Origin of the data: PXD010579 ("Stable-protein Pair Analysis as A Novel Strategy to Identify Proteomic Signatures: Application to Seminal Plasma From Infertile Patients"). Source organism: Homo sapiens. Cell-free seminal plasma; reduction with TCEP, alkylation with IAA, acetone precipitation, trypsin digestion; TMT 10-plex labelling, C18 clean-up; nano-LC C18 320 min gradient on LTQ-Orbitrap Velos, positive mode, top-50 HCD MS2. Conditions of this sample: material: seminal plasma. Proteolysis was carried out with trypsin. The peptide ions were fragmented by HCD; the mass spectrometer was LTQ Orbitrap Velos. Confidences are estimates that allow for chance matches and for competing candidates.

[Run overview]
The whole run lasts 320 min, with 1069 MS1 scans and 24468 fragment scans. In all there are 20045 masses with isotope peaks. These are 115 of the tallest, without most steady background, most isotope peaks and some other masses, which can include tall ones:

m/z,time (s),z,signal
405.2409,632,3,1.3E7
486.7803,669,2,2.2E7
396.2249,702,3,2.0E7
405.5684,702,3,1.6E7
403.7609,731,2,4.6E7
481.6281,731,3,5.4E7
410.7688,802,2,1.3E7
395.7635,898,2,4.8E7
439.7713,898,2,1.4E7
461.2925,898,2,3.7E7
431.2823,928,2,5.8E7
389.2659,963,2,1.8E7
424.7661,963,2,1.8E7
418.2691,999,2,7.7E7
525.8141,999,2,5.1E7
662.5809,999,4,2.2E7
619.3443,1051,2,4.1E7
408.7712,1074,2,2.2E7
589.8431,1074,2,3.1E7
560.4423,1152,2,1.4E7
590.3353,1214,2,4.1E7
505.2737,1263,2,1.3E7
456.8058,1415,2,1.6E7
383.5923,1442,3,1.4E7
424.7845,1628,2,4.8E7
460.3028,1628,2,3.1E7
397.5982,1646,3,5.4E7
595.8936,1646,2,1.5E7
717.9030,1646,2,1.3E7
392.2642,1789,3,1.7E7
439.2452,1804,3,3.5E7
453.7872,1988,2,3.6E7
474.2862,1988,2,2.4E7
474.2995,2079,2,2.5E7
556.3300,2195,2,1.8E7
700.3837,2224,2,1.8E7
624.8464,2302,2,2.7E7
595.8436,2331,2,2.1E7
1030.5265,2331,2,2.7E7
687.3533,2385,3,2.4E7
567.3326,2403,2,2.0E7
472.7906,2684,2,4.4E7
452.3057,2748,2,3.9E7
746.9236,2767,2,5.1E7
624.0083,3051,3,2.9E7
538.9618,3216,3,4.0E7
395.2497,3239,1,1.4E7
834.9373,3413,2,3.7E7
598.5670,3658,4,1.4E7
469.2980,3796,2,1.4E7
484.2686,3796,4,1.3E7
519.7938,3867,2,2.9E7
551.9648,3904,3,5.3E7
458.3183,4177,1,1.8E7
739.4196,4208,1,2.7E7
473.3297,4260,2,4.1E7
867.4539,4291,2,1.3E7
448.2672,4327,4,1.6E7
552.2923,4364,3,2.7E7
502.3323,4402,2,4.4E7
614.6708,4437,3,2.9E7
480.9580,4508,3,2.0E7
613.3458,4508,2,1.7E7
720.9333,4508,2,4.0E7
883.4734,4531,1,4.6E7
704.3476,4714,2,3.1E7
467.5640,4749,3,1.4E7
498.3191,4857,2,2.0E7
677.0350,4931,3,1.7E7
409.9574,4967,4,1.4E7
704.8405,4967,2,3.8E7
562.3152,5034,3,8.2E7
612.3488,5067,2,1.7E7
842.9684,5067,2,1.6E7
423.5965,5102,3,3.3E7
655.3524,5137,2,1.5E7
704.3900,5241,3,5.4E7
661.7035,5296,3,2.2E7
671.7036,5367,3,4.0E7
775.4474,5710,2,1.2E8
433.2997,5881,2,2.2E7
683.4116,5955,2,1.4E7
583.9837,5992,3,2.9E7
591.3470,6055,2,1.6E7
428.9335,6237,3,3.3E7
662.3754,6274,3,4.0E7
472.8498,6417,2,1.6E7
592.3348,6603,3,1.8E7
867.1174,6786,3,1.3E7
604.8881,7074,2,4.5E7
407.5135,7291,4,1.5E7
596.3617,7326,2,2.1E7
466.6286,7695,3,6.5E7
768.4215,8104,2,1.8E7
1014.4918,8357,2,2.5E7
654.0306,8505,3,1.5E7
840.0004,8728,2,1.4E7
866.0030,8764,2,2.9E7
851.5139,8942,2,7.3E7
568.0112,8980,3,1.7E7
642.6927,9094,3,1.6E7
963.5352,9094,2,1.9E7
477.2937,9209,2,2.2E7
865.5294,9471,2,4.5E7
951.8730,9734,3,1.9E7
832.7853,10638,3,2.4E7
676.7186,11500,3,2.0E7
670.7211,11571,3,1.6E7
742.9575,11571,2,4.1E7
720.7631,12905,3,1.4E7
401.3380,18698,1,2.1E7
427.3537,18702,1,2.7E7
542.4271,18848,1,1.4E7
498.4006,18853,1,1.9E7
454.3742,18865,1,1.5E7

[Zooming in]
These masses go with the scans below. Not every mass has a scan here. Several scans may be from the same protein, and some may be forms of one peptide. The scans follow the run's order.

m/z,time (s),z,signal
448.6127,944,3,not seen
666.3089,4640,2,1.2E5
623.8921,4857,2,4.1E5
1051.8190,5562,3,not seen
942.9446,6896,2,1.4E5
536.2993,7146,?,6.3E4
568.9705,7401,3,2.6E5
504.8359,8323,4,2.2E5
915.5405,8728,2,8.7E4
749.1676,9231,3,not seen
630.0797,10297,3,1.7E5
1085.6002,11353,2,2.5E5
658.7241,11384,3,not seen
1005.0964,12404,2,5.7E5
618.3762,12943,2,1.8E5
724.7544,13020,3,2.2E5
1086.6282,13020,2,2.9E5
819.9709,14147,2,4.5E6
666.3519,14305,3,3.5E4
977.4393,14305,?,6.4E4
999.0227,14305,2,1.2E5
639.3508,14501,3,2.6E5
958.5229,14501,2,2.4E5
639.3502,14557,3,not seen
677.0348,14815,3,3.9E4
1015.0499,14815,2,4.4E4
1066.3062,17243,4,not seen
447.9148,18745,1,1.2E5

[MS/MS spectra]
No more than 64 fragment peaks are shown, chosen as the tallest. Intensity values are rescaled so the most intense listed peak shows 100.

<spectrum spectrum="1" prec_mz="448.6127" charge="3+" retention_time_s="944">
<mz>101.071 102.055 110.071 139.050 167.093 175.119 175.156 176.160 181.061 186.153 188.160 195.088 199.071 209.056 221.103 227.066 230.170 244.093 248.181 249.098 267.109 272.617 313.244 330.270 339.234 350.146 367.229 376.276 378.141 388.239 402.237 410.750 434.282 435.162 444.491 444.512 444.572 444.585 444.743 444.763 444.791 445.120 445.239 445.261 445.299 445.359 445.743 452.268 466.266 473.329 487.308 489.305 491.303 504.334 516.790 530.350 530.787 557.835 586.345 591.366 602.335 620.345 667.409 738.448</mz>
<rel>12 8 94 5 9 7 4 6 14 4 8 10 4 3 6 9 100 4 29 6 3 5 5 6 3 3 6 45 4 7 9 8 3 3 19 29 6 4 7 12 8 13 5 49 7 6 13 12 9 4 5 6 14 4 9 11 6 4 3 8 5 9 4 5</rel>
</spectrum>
Call: none found

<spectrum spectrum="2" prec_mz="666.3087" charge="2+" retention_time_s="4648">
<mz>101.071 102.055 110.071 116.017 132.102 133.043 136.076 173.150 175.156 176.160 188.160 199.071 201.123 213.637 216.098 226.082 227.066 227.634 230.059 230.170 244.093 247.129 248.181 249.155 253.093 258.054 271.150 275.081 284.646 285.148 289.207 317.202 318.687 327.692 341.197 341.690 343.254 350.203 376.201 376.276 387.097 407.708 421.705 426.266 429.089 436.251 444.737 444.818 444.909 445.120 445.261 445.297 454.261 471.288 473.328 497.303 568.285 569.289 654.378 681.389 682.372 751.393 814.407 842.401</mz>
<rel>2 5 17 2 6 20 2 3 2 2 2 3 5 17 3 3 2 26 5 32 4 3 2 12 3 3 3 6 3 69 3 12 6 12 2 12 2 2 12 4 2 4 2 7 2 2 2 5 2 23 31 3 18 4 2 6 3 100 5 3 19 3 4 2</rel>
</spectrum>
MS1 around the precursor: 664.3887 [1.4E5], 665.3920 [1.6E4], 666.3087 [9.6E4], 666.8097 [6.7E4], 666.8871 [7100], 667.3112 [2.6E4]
Call: [TMT6plex]-SHDLC[Carbamidomethyl]NEDL [secure]
From: Prostate and testis expressed protein 1 (PATE1, Q8WXA2)
Assignments:
mz,ion
102.055,Imm-E
110.071,Imm-H
132.102,y1
133.043,Imm-C(cam)
230.170,whole tag
247.129,y2
289.207,a1
317.202,b1
341.690,b4++
421.705,b5++
426.266,a2
436.251,b2-H2O
454.261,b2
569.289,b3
654.378,a4
682.372,b4
814.407,a5
842.401,b5

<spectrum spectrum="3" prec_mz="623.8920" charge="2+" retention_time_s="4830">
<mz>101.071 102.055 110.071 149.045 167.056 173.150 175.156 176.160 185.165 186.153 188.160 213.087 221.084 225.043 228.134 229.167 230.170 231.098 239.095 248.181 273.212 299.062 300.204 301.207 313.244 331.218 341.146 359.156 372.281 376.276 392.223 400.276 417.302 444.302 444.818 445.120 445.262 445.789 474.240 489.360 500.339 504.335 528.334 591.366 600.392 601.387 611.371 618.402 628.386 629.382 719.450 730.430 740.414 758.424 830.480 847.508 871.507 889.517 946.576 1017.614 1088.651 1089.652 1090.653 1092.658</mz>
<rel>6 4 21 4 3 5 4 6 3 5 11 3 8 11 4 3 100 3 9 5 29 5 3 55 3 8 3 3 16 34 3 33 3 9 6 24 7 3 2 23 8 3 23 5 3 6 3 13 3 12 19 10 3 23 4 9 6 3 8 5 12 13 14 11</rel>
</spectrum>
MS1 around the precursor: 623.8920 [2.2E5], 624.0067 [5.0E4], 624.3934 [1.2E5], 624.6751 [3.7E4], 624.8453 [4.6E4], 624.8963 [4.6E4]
Call: [TMT6plex]-AVQTELK[TMT6plex] [secure]
From: Prolactin-inducible protein (PIP, P12273)
Assignments:
mz,ion
101.071,Imm-Q
102.055,Imm-E
213.087,int(TE-H2O)
228.134,int(VQ)
230.170,whole tag
231.098,int(TE)
273.212,a1
301.207,b1
341.146,int(QTE-H2O)
359.156,int(QTE)
372.281,a2
376.276,y1
400.276,b2
489.360,y2
500.339,a3
528.334,b3
600.392,y3-H2O
601.387,a4
611.371,b4-H2O
618.402,y3
629.382,b4
719.450,y4
730.430,a5
740.414,b5-H2O
758.424,b5
830.480,y5-NH3
847.508,y5
871.507,b6
946.576,y6

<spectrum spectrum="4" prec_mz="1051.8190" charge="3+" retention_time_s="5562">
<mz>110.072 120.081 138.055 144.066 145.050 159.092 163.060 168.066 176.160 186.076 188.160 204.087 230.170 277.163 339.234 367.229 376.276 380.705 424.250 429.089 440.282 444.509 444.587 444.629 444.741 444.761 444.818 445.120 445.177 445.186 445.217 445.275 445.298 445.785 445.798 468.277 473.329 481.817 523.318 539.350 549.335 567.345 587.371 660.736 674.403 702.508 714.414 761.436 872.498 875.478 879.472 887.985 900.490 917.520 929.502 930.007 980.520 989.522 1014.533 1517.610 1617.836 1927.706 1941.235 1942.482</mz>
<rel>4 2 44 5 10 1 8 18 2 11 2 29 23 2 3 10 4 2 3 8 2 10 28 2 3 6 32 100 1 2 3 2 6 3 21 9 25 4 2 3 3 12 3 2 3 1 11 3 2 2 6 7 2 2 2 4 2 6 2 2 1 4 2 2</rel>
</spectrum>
Call: [TMT6plex]-HTVFWN[Glycan:HexNAc2Hex6]SSNPK[TMT6plex] [probable]
From: Ephrin-A1 (EFNA1, P20827)
Assignments:
mz,ion
110.072,Imm-H
120.081,Imm-F
138.055,oxonium HexNAc fragment
144.066,oxonium HexNAc fragment
159.092,Imm-W
168.066,oxonium HexNAc-2H2O
186.076,oxonium HexNAc-H2O
204.087,oxonium HexNAc
230.170,whole tag
339.234,a1
367.229,b1
376.276,y1
440.282,a2
468.277,b2
473.329,y2
539.350,a3
549.335,b3-H2O
567.345,b3
587.371,y3
674.403,y4
714.414,b4
761.436,y5
872.498,a5
875.478,y6
887.985,Y0++
900.490,b5
989.522,Y1++
1014.533,b6

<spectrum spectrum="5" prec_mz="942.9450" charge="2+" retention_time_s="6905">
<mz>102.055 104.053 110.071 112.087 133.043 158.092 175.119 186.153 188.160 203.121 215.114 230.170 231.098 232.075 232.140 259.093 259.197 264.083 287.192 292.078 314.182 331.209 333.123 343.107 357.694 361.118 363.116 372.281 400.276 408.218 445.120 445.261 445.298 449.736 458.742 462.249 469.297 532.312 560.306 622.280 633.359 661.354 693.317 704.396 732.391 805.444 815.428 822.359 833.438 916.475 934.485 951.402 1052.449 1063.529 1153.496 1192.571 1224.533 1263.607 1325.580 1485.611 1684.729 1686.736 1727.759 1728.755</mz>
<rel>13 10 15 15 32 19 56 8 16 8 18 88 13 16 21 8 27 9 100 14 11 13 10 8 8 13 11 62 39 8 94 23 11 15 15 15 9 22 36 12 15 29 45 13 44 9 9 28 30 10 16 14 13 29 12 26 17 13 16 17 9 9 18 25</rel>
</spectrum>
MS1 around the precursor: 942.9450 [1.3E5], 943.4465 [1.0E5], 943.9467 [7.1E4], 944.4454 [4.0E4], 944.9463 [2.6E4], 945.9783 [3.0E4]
Call: [TMT6plex]-GIC[Carbamidomethyl]TATTEEAC[Carbamidomethyl]MVGR [secure]
From: Prostate and testis expressed protein 1 (PATE1, Q8WXA2)
Assignments:
mz,ion
102.055,Imm-E
104.053,Imm-M
112.087,Imm-R-NH3
133.043,Imm-C(cam)
158.092,y1-NH3
175.119,y1
215.114,y2-NH3
230.170,whole tag
231.098,int(TE)
232.075,int(AC[Carbamidomethyl])
232.140,y2
259.093,int(EE)
259.197,a1
264.083,int(C[Carbamidomethyl]M-CO)
287.192,b1
292.078,int(C[Carbamidomethyl]M)
314.182,y3-NH3
331.209,y3
333.123,int(C[Carbamidomethyl]TA)
343.107,int(EAC[Carbamidomethyl]-H2O)
361.118,int(EAC[Carbamidomethyl])
363.116,int(AC[Carbamidomethyl]M)
372.281,a2
400.276,b2
462.249,y4
532.312,a3
560.306,b3
622.280,y5
633.359,a4
661.354,b4
693.317,y6
704.396,a5
732.391,b5
805.444,a6
815.428,b6-H2O
822.359,y7
833.438,b6
916.475,b7-H2O
934.485,b7
951.402,y8
1052.449,y9
1063.529,b8
1153.496,y10
1192.571,b9
1224.533,y11
1263.607,b10
1325.580,y12
1485.611,y13

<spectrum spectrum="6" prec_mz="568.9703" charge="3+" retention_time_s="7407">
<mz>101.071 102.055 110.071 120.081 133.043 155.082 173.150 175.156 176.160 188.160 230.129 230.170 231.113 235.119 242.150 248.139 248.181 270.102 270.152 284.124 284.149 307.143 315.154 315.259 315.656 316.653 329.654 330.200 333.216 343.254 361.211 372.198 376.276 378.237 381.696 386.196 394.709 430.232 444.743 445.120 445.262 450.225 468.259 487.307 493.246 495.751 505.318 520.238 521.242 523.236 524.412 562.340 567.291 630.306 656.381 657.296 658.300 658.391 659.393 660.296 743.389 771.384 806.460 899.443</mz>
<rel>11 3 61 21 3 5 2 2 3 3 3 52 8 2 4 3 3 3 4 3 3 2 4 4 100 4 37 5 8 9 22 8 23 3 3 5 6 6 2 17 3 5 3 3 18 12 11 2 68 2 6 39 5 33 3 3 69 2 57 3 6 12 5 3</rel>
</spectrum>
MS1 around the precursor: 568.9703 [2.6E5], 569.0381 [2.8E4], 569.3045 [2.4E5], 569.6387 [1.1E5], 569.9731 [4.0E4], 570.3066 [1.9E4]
Call: [TMT6plex]-MC[Carbamidomethyl]HLQFPGEK[TMT6plex] [secure]
From: Prostate and testis expressed protein 1 (PATE1, Q8WXA2)
Assignments:
mz,ion
101.071,Imm-Q
102.055,Imm-E
110.071,Imm-H
120.081,Imm-F
133.043,Imm-C(cam)
155.082,int(PG)
230.170,whole tag
242.150,int(LQ)
284.124,int(PGE)
329.654,b3++
330.200,y4++
333.216,a1
361.211,b1
376.276,y1
386.196,b4++
450.225,b5++
487.307,y2-H2O
493.246,a2
505.318,y2
521.242,b2
562.340,y3
630.306,a3
658.300,b3
659.393,y4
743.389,a4
771.384,b4
806.460,y5
899.443,b5

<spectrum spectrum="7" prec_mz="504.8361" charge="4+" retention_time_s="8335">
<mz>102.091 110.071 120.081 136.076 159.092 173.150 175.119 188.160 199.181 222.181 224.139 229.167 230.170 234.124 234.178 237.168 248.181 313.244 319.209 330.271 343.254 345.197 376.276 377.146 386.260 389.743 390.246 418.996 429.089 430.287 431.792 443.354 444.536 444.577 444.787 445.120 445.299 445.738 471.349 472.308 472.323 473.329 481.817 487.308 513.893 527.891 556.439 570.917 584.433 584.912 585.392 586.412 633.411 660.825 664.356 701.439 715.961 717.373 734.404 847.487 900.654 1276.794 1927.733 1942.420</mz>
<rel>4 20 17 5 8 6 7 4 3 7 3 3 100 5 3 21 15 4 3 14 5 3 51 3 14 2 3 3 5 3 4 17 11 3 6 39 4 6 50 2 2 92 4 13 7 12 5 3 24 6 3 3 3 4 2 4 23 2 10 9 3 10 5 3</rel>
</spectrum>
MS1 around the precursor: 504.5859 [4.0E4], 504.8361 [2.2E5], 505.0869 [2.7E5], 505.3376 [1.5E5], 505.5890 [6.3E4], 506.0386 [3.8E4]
Call: K[TMT6plex]IIIK[TMT6plex]NFDIPK[TMT6plex] [probable]; alternatively [TMT6plex]-KIIIK[TMT6plex]NFDIPK[TMT6plex] [outside chance]
The site of the modification is ambiguous.
From: Prolactin-inducible protein (PIP, P12273)
Assignments (top candidate):
mz,ion
120.081,Imm-F
230.170,whole tag
237.168,y2++
330.271,a1
376.276,y1
377.146,int(NFD)
443.354,a2
471.349,b2
472.308,int(K[TMT6plex]N)
473.329,y2
527.891,b5++
556.439,a3
584.433,b3
584.912,b6++
585.392,int(IK[TMT6plex]N)
586.412,y3
701.439,y4
715.961,b8++
734.404,int(K[TMT6plex]NFD)

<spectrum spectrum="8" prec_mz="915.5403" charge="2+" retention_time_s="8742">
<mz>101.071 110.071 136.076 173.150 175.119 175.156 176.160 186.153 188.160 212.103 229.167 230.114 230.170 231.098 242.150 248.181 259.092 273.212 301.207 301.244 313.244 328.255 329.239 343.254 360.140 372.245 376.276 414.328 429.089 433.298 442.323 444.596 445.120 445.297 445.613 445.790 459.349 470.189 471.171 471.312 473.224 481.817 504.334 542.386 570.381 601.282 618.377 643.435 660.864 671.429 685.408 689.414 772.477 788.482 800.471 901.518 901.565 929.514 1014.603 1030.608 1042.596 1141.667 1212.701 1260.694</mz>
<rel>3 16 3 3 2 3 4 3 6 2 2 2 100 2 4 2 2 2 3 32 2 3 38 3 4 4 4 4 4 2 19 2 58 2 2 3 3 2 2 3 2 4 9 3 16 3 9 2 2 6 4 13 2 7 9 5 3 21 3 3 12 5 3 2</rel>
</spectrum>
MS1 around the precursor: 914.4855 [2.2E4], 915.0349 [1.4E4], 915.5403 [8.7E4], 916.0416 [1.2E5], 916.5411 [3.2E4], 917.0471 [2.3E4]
Call: [TMT6plex]-TLNILEEIGGGQK[TMT6plex] [outside chance]; alternatively [TMT6plex]-TLNIELEIGGGQK[TMT6plex] [outside chance]
The order of two neighbouring residues is in doubt.
From: Plastin-2 (LCP1, P13796), if the peptide is right
Assignments (top candidate):
mz,ion
101.071,Imm-Q
230.170,whole tag
376.276,y1
504.334,y2
618.377,y4
643.435,a4
671.429,b4
788.482,y6
1014.603,a7
1042.596,b7
1212.701,b9

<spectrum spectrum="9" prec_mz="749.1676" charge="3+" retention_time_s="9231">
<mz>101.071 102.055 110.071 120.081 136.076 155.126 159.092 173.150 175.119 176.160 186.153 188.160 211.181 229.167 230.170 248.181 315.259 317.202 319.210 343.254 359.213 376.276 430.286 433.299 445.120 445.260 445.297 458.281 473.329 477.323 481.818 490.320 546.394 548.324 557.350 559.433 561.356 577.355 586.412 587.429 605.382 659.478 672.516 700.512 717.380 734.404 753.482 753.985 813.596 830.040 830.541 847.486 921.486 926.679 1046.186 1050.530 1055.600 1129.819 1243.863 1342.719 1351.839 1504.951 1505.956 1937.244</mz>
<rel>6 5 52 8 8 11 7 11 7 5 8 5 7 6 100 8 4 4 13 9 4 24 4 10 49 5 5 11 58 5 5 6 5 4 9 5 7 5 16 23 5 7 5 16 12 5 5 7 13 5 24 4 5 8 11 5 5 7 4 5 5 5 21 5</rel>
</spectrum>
Against scan 7, the neutral mass is about 229.17 Da heavier. Recurring here: scan 7's y1, y2 and y3. Moved by the same mass, divided by the ion's charge: that scan's b2 to 700.512, b3 to 813.596, b8++ to 830.541.
Call: [TMT6plex]-K[TMT6plex]IIIK[TMT6plex]NFDIPK[TMT6plex] [secure]
From: Prolactin-inducible protein (PIP, P12273)
Assignments:
mz,ion
120.081,Imm-F
230.170,whole tag
376.276,y1
473.329,y2
559.433,a1
586.412,y3
587.429,b1
672.516,a2
700.512,b2
734.404,int(K[TMT6plex]NFD)
813.596,b3
830.040,y10++
830.541,b8++
926.679,b4

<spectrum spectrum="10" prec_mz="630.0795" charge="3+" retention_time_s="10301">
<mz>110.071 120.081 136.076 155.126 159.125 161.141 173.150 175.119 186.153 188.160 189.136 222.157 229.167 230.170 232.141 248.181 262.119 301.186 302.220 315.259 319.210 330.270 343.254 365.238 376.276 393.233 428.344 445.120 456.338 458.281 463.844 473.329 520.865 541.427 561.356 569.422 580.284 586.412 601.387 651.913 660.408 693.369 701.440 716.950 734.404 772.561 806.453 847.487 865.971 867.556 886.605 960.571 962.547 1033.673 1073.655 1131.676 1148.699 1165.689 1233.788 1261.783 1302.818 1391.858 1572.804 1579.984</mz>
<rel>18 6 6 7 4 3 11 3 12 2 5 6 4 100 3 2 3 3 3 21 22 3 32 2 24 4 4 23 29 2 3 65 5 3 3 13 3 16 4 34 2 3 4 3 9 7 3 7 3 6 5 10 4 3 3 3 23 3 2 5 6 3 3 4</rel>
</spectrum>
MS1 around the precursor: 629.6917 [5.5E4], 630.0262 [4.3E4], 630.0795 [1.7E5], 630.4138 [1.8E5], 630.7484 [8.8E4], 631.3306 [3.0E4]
Relative to scan 7, this peptide measures about 128.10 Da lighter. Shared peaks include that scan's y1, y2, y3 and y4. Moved by the same mass, divided by the ion's charge: scan 7's b2 to 343.254 (b1 here), b3 to 456.338 (b2 here), b5++ to 463.844 (b4++ here), b6++ to 520.865 (b5++ here), b8++ to 651.913 (b7++ here).
Call: [TMT6plex]-IIIK[TMT6plex]NFDIPK[TMT6plex] [secure]
From: Prolactin-inducible protein (PIP, P12273)
Assignments:
mz,ion
120.081,Imm-F
230.170,whole tag
262.119,int(NF)
315.259,a1
343.254,b1
376.276,y1
428.344,a2
456.338,b2
463.844,b4++
473.329,y2
520.865,b5++
541.427,a3
569.422,b3
586.412,y3
651.913,b7++
660.408,y7++
701.440,y4
716.950,y8++
734.404,int(K[TMT6plex]NFD)
962.547,y6
1302.818,b7

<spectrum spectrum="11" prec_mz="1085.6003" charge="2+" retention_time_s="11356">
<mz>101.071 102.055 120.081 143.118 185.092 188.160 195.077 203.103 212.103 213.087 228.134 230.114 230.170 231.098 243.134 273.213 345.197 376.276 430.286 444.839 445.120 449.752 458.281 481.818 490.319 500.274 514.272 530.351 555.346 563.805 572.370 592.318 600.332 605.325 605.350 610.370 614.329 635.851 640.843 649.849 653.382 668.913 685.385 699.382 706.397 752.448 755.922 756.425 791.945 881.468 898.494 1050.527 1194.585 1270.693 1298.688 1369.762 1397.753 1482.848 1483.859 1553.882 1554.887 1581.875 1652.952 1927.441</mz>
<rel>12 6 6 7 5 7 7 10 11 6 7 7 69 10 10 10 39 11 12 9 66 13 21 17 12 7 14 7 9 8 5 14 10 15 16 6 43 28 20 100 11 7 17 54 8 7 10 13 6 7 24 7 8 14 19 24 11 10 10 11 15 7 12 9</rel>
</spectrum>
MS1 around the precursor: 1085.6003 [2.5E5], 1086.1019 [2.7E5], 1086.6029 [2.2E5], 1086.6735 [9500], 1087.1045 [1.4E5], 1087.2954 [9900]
Call: [TMT6plex]-SVRPNDEVTAVLAVQTEL [probable]
From: Prolactin-inducible protein (PIP, P12273)
Assignments:
mz,ion
101.071,Imm-Q
102.055,Imm-E
230.170,whole tag
243.134,y2-H2O
555.346,b3-NH3
572.370,b3
605.325,b9-H2O++
614.329,b9++
640.843,b10-H2O++
649.849,b10++
699.382,b11++
755.922,b12++
756.425,b12++ 13C
881.468,b6-NH3
898.494,b6
1270.693,a10
1298.688,b10
1369.762,a11
1397.753,b11
1553.882,a13
1554.887,a13 13C
1581.875,b13

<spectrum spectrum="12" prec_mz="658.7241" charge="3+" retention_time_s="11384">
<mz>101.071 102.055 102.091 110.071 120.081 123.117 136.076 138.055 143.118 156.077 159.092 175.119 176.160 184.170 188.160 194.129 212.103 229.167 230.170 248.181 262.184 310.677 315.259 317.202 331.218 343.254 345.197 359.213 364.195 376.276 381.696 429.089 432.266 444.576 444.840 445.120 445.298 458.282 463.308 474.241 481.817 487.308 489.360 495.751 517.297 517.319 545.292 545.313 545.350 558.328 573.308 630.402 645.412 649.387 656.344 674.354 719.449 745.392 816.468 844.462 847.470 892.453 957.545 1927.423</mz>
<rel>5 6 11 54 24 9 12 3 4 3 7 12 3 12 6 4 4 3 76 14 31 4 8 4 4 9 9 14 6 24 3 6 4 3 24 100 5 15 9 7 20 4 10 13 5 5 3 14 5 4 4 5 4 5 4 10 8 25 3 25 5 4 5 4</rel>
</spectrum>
Compared with scan 3, this peptide measures about 727.38 Da heavier. Shared peaks include that scan's y1, y2 and y4.
Call: [TMT6plex]-DEVTAVLAVQTELK[TMT6plex] [secure]
From: Prolactin-inducible protein (PIP, P12273)
Assignments:
mz,ion
101.071,Imm-Q
102.055,Imm-E
230.170,whole tag
317.202,a1
345.197,b1
376.276,y1
474.241,b2
489.360,y2
545.313,a3
573.308,b3
656.344,b4-H2O
674.354,b4
719.449,y4
745.392,b5
816.468,a6
844.462,b6
957.545,b7

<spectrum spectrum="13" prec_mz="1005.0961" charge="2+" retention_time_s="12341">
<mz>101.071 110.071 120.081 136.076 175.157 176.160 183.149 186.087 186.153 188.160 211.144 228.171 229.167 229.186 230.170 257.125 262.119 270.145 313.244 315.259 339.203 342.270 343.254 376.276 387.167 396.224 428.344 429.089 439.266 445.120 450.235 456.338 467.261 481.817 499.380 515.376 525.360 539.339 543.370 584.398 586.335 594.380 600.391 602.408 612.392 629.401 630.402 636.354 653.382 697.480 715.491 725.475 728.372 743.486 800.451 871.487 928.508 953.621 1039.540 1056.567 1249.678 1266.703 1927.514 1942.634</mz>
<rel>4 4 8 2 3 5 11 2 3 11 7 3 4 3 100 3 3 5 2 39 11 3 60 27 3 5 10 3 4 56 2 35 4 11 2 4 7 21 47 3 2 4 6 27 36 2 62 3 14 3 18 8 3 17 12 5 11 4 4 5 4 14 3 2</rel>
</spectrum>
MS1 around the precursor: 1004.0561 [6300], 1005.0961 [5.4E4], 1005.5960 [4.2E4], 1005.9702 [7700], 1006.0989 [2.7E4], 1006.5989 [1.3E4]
Call: [TMT6plex]-LISSIPLQGAFNYK[TMT6plex] [secure]
From: Prolactin-inducible protein (PIP, P12273)
Assignments:
mz,ion
101.071,Imm-Q
120.081,Imm-F
136.076,Imm-Y
183.149,int(IP-CO)
186.087,int(QG)
211.144,int(IP)
230.170,whole tag
257.125,int(QGA)
262.119,int(FN)
315.259,a1
339.203,int(PLQ)
343.254,b1
376.276,y1
396.224,int(PLQG)
428.344,a2
456.338,b2
467.261,int(PLQGA)
515.376,a3
525.360,b3-H2O
539.339,y2
543.370,b3
602.408,a4
612.392,b4-H2O
630.402,b4
636.354,y3-NH3
653.382,y3
715.491,a5
725.475,b5-H2O
743.486,b5
800.451,y4
871.487,y5
928.508,y6
953.621,b7
1039.540,y7-NH3
1056.567,y7
1249.678,y9-NH3
1266.703,y9

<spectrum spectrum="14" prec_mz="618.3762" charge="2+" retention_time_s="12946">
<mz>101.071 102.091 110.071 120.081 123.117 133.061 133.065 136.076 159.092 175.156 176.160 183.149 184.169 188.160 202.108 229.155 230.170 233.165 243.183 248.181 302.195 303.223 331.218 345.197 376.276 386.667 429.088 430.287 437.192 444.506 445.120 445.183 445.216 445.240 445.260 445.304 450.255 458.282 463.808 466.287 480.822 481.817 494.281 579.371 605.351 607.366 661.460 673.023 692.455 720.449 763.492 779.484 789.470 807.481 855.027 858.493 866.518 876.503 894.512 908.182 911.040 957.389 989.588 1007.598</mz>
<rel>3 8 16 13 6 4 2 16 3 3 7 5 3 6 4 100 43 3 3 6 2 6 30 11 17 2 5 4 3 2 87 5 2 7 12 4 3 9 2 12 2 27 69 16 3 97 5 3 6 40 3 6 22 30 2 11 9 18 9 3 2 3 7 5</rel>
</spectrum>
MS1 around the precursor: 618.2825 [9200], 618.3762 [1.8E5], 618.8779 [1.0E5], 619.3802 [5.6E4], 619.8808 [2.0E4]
Call: [TMT6plex]-TYLISSIPL [secure]
From: Prolactin-inducible protein (PIP, P12273)
Assignments:
mz,ion
136.076,Imm-Y
229.155,y2
230.170,whole tag
303.223,a1
331.218,b1
466.287,a2
494.281,b2
579.371,a3
607.366,b3
692.455,a4
720.449,b4
779.484,a5
789.470,b5-H2O
807.481,b5
866.518,a6
876.503,b6-H2O
894.512,b6
989.588,b7-H2O
1007.598,b7

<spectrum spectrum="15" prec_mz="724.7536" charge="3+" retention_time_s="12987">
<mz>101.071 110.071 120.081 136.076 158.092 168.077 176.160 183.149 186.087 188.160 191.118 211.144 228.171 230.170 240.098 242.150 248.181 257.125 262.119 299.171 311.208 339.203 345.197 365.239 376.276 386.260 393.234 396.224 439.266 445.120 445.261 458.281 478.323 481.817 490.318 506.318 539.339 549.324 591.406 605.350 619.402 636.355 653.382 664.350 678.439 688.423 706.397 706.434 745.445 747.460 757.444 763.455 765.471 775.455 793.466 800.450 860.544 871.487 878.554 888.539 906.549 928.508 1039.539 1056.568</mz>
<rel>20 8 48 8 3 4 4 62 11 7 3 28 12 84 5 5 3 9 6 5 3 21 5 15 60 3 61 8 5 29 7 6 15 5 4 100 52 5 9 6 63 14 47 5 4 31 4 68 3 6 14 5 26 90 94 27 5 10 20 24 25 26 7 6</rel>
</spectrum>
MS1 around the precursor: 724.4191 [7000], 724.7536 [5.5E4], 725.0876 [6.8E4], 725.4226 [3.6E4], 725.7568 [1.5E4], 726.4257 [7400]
Against scan 13, the neutral mass is about 163.06 Da heavier. Shared peaks include scan 13's y1, y2, y3, y4, y5, y6 and y7. Moved by the same mass: that scan's b1 to 506.318 (b2 here), b2 to 619.402 (b3 here), b3 to 706.434 (b4 here), b4 to 793.466 (b5 here), b5 to 906.549 (b6 here).
Call: [TMT6plex]-YLISSIPLQGAFNYK[TMT6plex] [secure]
From: Prolactin-inducible protein (PIP, P12273)
Assignments:
mz,ion
101.071,Imm-Q
120.081,Imm-F
136.076,Imm-Y
158.092,int(QG-CO)
183.149,int(IP-CO)
186.087,int(QG)
211.144,int(IP)
230.170,whole tag
242.150,int(LQ)
257.125,int(QGA)
262.119,int(FN)
299.171,int(LQG)
339.203,int(PLQ)
365.239,a1
376.276,y1
393.234,b1
396.224,int(PLQG)
478.323,a2
506.318,b2
539.339,y2
591.406,a3
619.402,b3
636.355,y3-NH3
653.382,y3
678.439,a4
688.423,b4-H2O
706.434,b4
765.471,a5
775.455,b5-H2O
793.466,b5
800.450,y4
871.487,y5
878.554,a6
888.539,b6-H2O
906.549,b6
928.508,y6
1039.539,y7-NH3
1056.568,y7

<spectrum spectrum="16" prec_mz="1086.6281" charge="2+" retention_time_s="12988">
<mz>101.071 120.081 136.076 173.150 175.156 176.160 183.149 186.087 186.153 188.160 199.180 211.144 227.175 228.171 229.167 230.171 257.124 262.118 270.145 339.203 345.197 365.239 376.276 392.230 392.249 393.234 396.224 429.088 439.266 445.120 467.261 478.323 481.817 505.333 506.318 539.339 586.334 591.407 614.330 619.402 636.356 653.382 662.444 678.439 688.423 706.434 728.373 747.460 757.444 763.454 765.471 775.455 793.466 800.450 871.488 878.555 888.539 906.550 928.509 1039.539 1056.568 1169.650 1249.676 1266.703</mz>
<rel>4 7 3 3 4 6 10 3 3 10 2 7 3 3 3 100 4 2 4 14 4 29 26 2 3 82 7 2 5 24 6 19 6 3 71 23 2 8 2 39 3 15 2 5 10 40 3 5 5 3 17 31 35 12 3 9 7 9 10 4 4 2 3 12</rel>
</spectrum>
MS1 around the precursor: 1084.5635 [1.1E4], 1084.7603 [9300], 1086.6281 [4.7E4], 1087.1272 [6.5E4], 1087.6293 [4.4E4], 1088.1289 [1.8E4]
The same neutral mass as scan 15, at another charge and at about the same time. Shared peaks include scan 15's b6, y1, y2, y3, y4, y5, y6 and y7.
Call: [TMT6plex]-YLISSIPLQGAFNYK[TMT6plex] [secure]
From: Prolactin-inducible protein (PIP, P12273)
Assignments:
mz,ion
101.071,Imm-Q
120.081,Imm-F
136.076,Imm-Y
183.149,int(IP-CO)
186.087,int(QG)
199.180,int(LI-CO)
211.144,int(IP)
227.175,int(LI)
230.171,whole tag
257.124,int(QGA)
262.118,int(FN)
339.203,int(PLQ)
365.239,a1
376.276,y1
393.234,b1
396.224,int(PLQG)
467.261,int(PLQGA)
478.323,a2
506.318,b2
539.339,y2
591.407,a3
614.330,int(PLQGAF)
619.402,b3
636.356,y3-NH3
653.382,y3
678.439,a4
688.423,b4-H2O
706.434,b4
765.471,a5
775.455,b5-H2O
793.466,b5
800.450,y4
871.488,y5
878.555,a6
888.539,b6-H2O
906.550,b6
928.509,y6
1039.539,y7-NH3
1056.568,y7
1169.650,y8
1249.676,y9-NH3
1266.703,y9

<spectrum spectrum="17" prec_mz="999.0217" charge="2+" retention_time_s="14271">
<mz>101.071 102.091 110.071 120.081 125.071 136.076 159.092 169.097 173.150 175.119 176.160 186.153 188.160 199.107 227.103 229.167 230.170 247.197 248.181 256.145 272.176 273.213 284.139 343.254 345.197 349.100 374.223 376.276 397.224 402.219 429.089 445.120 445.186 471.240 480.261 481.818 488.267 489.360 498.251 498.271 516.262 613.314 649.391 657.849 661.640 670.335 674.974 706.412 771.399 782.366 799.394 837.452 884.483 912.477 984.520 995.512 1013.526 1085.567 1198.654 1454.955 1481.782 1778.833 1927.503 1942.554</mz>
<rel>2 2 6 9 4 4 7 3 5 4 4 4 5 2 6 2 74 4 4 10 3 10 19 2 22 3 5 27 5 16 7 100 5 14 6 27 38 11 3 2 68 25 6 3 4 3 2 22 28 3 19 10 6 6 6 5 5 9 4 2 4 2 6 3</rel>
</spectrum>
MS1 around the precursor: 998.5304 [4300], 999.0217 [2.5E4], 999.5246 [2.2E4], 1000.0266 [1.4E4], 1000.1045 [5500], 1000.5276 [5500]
Call: [TMT6plex]-DGNPWLTFMGC[Carbamidomethyl]LK[TMT6plex] [secure]
From: Prostate and testis expressed protein 1 (PATE1, Q8WXA2)
Assignments:
mz,ion
120.081,Imm-F
159.092,Imm-W
230.170,whole tag
256.145,int(PW-CO)
284.139,int(PW)
345.197,b1
349.100,int(MGC[Carbamidomethyl])
374.223,a2
376.276,y1
397.224,int(PWL)
402.219,b2
488.267,a3
489.360,y2
498.251,b3-H2O
498.271,int(PWLT)
516.262,b3
613.314,b4
649.391,y3
706.412,y4
771.399,a5
782.366,b5-NH3
799.394,b5
837.452,y5
884.483,a6
912.477,b6
984.520,y6
995.512,b7-H2O
1013.526,b7
1085.567,y7
1198.654,y8
1481.782,y10

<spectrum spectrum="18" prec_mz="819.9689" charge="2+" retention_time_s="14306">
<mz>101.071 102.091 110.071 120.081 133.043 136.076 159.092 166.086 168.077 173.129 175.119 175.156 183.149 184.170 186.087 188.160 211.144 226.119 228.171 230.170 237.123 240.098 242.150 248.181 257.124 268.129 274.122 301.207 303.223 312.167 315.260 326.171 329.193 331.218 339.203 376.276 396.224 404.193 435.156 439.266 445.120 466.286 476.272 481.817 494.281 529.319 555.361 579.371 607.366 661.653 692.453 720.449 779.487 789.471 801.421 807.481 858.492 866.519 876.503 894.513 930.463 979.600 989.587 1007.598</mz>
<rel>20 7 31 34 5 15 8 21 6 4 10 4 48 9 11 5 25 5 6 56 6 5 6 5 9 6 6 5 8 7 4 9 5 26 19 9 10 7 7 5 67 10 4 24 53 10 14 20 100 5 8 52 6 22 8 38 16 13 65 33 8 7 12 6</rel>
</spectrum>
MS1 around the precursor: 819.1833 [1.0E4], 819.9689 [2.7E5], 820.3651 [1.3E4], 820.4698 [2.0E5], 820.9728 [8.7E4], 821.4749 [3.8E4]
Relative to scan 14, the neutral mass is about 403.19 Da heavier. Shared peaks include that scan's b1, b2, b3, b4, b5, b6 and b7.
Call: [TMT6plex]-TYLISSIPLQGAF [secure]
From: Prolactin-inducible protein (PIP, P12273)
Assignments:
mz,ion
101.071,Imm-Q
120.081,Imm-F
136.076,Imm-Y
166.086,y1
183.149,int(IP-CO)
186.087,int(QG)
211.144,int(IP)
230.170,whole tag
237.123,y2
242.150,int(LQ)
257.124,int(QGA)
303.223,a1
331.218,b1
339.203,int(PLQ)
396.224,int(PLQG)
404.193,y4-H2O
466.286,a2
476.272,b2-H2O
494.281,b2
579.371,a3
607.366,b3
692.453,a4
720.449,b4
779.487,a5
789.471,b5-H2O
807.481,b5
866.519,a6
876.503,b6-H2O
894.513,b6
979.600,a7
989.587,b7-H2O
1007.598,b7

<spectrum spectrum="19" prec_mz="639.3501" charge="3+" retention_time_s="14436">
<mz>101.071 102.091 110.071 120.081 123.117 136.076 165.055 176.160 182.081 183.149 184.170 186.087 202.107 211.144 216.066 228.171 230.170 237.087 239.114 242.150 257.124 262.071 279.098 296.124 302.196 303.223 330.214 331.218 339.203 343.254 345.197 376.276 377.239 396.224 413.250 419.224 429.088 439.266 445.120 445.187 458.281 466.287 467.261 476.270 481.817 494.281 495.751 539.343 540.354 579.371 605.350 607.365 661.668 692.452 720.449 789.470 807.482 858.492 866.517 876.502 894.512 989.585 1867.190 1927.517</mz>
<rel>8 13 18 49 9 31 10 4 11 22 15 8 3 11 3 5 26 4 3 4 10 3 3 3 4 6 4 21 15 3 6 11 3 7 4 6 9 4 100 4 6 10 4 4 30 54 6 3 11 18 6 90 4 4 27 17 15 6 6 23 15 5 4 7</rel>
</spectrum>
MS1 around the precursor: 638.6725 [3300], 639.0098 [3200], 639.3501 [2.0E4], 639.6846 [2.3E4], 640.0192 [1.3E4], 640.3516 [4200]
Against scan 18, this peptide measures about 277.11 Da heavier. The peaks in common include scan 18's b1, b2, b3, b4, b5 and b6.
Call: [TMT6plex]-TYLISSIPLQGAFNY [secure]
From: Prolactin-inducible protein (PIP, P12273)
Assignments:
mz,ion
101.071,Imm-Q
120.081,Imm-F
136.076,Imm-Y
182.081,y1
183.149,int(IP-CO)
186.087,int(QG)
211.144,int(IP)
230.170,whole tag
242.150,int(LQ)
257.124,int(QGA)
279.098,y2-NH3
296.124,y2
303.223,a1
331.218,b1
339.203,int(PLQ)
396.224,int(PLQG)
466.287,a2
467.261,int(PLQGA)
476.270,b2-H2O
494.281,b2
579.371,a3
607.365,b3
692.452,a4
720.449,b4
789.470,b5-H2O
807.482,b5
866.517,a6
876.502,b6-H2O
894.512,b6
989.585,b7-H2O

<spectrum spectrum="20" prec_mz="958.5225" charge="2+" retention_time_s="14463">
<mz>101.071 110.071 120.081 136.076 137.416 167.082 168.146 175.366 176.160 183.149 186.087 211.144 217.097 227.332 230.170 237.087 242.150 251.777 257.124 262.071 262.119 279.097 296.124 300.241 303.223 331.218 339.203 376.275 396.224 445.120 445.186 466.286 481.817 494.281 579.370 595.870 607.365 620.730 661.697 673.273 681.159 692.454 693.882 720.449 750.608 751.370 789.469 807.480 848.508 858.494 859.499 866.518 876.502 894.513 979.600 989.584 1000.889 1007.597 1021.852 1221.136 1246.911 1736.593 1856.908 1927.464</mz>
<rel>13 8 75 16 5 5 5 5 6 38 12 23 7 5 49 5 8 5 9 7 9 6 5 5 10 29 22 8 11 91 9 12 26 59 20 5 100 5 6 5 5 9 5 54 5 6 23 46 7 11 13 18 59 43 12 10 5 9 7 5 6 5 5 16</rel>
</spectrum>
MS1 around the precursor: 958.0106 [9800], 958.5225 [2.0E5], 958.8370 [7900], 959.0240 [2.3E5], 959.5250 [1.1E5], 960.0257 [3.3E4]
Same neutral mass as scan 19, at another charge and at about the same time. Shared peaks include that scan's b1, b2, b3, b4, b5, b6 and y2.
Call: [TMT6plex]-TYLISSIPLQGAFNY [secure]
From: Prolactin-inducible protein (PIP, P12273)
Assignments:
mz,ion
101.071,Imm-Q
120.081,Imm-F
136.076,Imm-Y
183.149,int(IP-CO)
186.087,int(QG)
211.144,int(IP)
230.170,whole tag
242.150,int(LQ)
257.124,int(QGA)
262.119,int(FN)
279.097,y2-NH3
296.124,y2
303.223,a1
331.218,b1
339.203,int(PLQ)
396.224,int(PLQG)
466.286,a2
494.281,b2
579.370,a3
607.365,b3
692.454,a4
720.449,b4
789.469,b5-H2O
807.480,b5
866.518,a6
876.502,b6-H2O
894.513,b6
979.600,a7
989.584,b7-H2O
1007.597,b7

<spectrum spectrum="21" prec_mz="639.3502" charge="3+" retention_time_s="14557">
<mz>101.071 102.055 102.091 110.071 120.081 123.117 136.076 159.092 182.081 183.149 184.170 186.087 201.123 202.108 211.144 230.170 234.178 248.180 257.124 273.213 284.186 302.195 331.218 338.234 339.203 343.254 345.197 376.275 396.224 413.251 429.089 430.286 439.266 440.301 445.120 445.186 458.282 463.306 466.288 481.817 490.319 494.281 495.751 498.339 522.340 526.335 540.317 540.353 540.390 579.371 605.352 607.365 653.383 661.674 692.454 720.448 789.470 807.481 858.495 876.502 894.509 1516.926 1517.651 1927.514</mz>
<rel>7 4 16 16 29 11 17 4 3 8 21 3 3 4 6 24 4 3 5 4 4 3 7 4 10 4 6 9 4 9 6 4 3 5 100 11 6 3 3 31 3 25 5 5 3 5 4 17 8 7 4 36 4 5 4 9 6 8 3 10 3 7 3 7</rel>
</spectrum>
Same precursor as scan 19, but 2 min later. The peaks in common include scan 19's b1, b2, b3, b4, b5, b6 and y1.
Call: [TMT6plex]-TYLISSIPLQGAFNY [secure]
From: Prolactin-inducible protein (PIP, P12273)
Assignments:
mz,ion
101.071,Imm-Q
120.081,Imm-F
136.076,Imm-Y
182.081,y1
230.170,whole tag
257.124,int(QGA)
331.218,b1
339.203,int(PLQ)
396.224,int(PLQG)
466.288,a2
494.281,b2
579.371,a3
607.365,b3
692.454,a4
720.448,b4
789.470,b5-H2O
807.481,b5
876.502,b6-H2O
894.509,b6

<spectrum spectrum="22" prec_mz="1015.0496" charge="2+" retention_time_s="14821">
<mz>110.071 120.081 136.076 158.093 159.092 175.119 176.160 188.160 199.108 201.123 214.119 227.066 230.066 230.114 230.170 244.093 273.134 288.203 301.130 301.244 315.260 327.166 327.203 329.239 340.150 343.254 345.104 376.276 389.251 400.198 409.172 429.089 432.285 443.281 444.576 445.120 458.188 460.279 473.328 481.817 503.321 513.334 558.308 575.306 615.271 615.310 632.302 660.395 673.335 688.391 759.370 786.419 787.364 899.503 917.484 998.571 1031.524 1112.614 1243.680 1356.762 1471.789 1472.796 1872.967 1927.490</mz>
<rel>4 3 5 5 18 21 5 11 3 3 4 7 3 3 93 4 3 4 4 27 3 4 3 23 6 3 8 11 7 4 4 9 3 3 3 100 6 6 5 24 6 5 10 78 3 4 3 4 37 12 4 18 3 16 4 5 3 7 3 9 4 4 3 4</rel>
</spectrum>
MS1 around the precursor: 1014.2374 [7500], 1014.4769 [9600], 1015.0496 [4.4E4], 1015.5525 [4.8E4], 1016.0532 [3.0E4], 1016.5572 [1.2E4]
Call: [TMT6plex]-VNDDIIVNWVNETLR [secure]
From: Plastin-2 (LCP1, P13796)
Assignments:
mz,ion
158.093,y1-NH3
159.092,Imm-W
175.119,y1
230.170,whole tag
288.203,y2
301.244,a1
327.203,int(IVN)
329.239,b1
345.104,int(NDD)
389.251,y3
400.198,int(VNW)
443.281,b2
458.188,int(NDDI)
558.308,b3
615.310,y5-NH3
673.335,b4
786.419,b5
899.503,b6
917.484,y7
998.571,b7
1031.524,y8
1112.614,b8
1243.680,y10
1356.762,y11
1471.789,y12
1472.796,y12 13C

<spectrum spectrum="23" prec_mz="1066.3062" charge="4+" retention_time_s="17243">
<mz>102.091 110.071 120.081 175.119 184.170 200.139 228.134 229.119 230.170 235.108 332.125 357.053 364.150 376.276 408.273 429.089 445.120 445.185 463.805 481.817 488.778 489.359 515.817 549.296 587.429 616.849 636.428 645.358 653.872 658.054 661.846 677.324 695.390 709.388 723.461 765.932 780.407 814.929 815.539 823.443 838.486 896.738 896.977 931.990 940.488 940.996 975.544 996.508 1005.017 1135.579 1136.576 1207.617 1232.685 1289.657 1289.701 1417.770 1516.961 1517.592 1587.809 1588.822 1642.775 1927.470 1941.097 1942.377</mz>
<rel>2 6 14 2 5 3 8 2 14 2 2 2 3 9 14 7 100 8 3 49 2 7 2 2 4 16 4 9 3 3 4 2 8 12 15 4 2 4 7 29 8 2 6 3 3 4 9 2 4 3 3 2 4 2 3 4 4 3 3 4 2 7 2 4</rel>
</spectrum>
Call: [TMT6plex]-K[TMT6plex]LDTNSDGQLDFSEFLNLIGGLAM[Oxidation]AC[Carbamidomethyl]HDSFLK[TMT6plex] isolated at M+2 [secure]
From: Protein S100-A11 (S100A11, P31949)
Assignments:
mz,ion
110.071,Imm-H
120.081,Imm-F
200.139,int(LN-CO)
228.134,int(LN)
229.119,int(LD)
230.170,whole tag
235.108,int(FS)
364.150,int(FSE)
376.276,y1
408.273,b3++
489.359,y2
515.817,b5++
587.429,b1
616.849,b7++
636.428,y3
645.358,b8++
677.324,y9++
709.388,b9++
723.461,y4
765.932,b10++
814.929,b11-NH3++
815.539,b3
823.443,b11++
838.486,y5
896.977,b12++
940.488,b13++
940.996,b13++ 13C
975.544,y6
996.508,y16++
1005.017,b14++
1135.579,y7
1136.576,y7 13C
1232.685,b7
1289.657,y9-CH4SO
1289.701,b8
1417.770,b9
1587.809,y13-CH4SO
1588.822,y13-CH4SO 13C

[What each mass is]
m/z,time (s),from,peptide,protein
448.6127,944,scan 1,unknown,-
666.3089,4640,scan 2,[TMT6plex]-SHDLC[Carbamidomethyl]NEDL,PATE1
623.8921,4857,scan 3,[TMT6plex]-AVQTELK[TMT6plex],PIP
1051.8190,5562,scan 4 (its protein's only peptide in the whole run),[TMT6plex]-HTVFWN[Glycan:HexNAc2Hex6]SSNPK[TMT6plex],EFNA1 (rests on one peptide)
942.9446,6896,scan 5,[TMT6plex]-GIC[Carbamidomethyl]TATTEEAC[Carbamidomethyl]MVGR,PATE1
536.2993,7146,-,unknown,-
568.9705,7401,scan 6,[TMT6plex]-MC[Carbamidomethyl]HLQFPGEK[TMT6plex],PATE1
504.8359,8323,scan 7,K[TMT6plex]IIIK[TMT6plex]NFDIPK[TMT6plex] (site uncertain),PIP
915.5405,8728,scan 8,[TMT6plex]-TLNILEEIGGGQK[TMT6plex] (only a guess),"LCP1, if the peptide is right"
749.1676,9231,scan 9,[TMT6plex]-K[TMT6plex]IIIK[TMT6plex]NFDIPK[TMT6plex],PIP
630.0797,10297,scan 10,[TMT6plex]-IIIK[TMT6plex]NFDIPK[TMT6plex],PIP
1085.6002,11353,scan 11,[TMT6plex]-SVRPNDEVTAVLAVQTEL,PIP
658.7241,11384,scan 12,[TMT6plex]-DEVTAVLAVQTELK[TMT6plex],PIP
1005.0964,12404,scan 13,[TMT6plex]-LISSIPLQGAFNYK[TMT6plex],PIP
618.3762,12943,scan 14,[TMT6plex]-TYLISSIPL,PIP
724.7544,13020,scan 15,[TMT6plex]-YLISSIPLQGAFNYK[TMT6plex],PIP
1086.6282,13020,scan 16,[TMT6plex]-YLISSIPLQGAFNYK[TMT6plex],PIP
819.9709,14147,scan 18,[TMT6plex]-TYLISSIPLQGAF,PIP
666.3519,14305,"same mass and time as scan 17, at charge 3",[TMT6plex]-DGNPWLTFMGC[Carbamidomethyl]LK[TMT6plex],PATE1
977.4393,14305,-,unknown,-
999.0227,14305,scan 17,[TMT6plex]-DGNPWLTFMGC[Carbamidomethyl]LK[TMT6plex],PATE1
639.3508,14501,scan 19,[TMT6plex]-TYLISSIPLQGAFNY,PIP
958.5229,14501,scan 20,[TMT6plex]-TYLISSIPLQGAFNY,PIP
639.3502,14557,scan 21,[TMT6plex]-TYLISSIPLQGAFNY,PIP
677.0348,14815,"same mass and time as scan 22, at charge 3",[TMT6plex]-VNDDIIVNWVNETLR,LCP1
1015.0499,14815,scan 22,[TMT6plex]-VNDDIIVNWVNETLR,LCP1
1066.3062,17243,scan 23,[TMT6plex]-K[TMT6plex]LDTNSDGQLDFSEFLNLIGGLAM[Oxidation]AC[Carbamidomethyl]HDSFLK[TMT6plex] isolated at M+2,S100A11
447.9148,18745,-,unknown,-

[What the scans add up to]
- Scans 2, 5, 6 and 17: 4 peptides of Prostate and testis expressed protein 1 (PATE1, Q8WXA2). These scans cover residues 50-59, 65-79, 84-96 and 118-126 of its 126 residues.
- Scans 3, 7, 9, 10, 11, 12, 13, 14, 15, 16, 18, 19, 20 and 21: 10 peptides of Prolactin-inducible protein (PIP, P12273). These scans cover residues 34-63 and 70-85 of its 146 residues.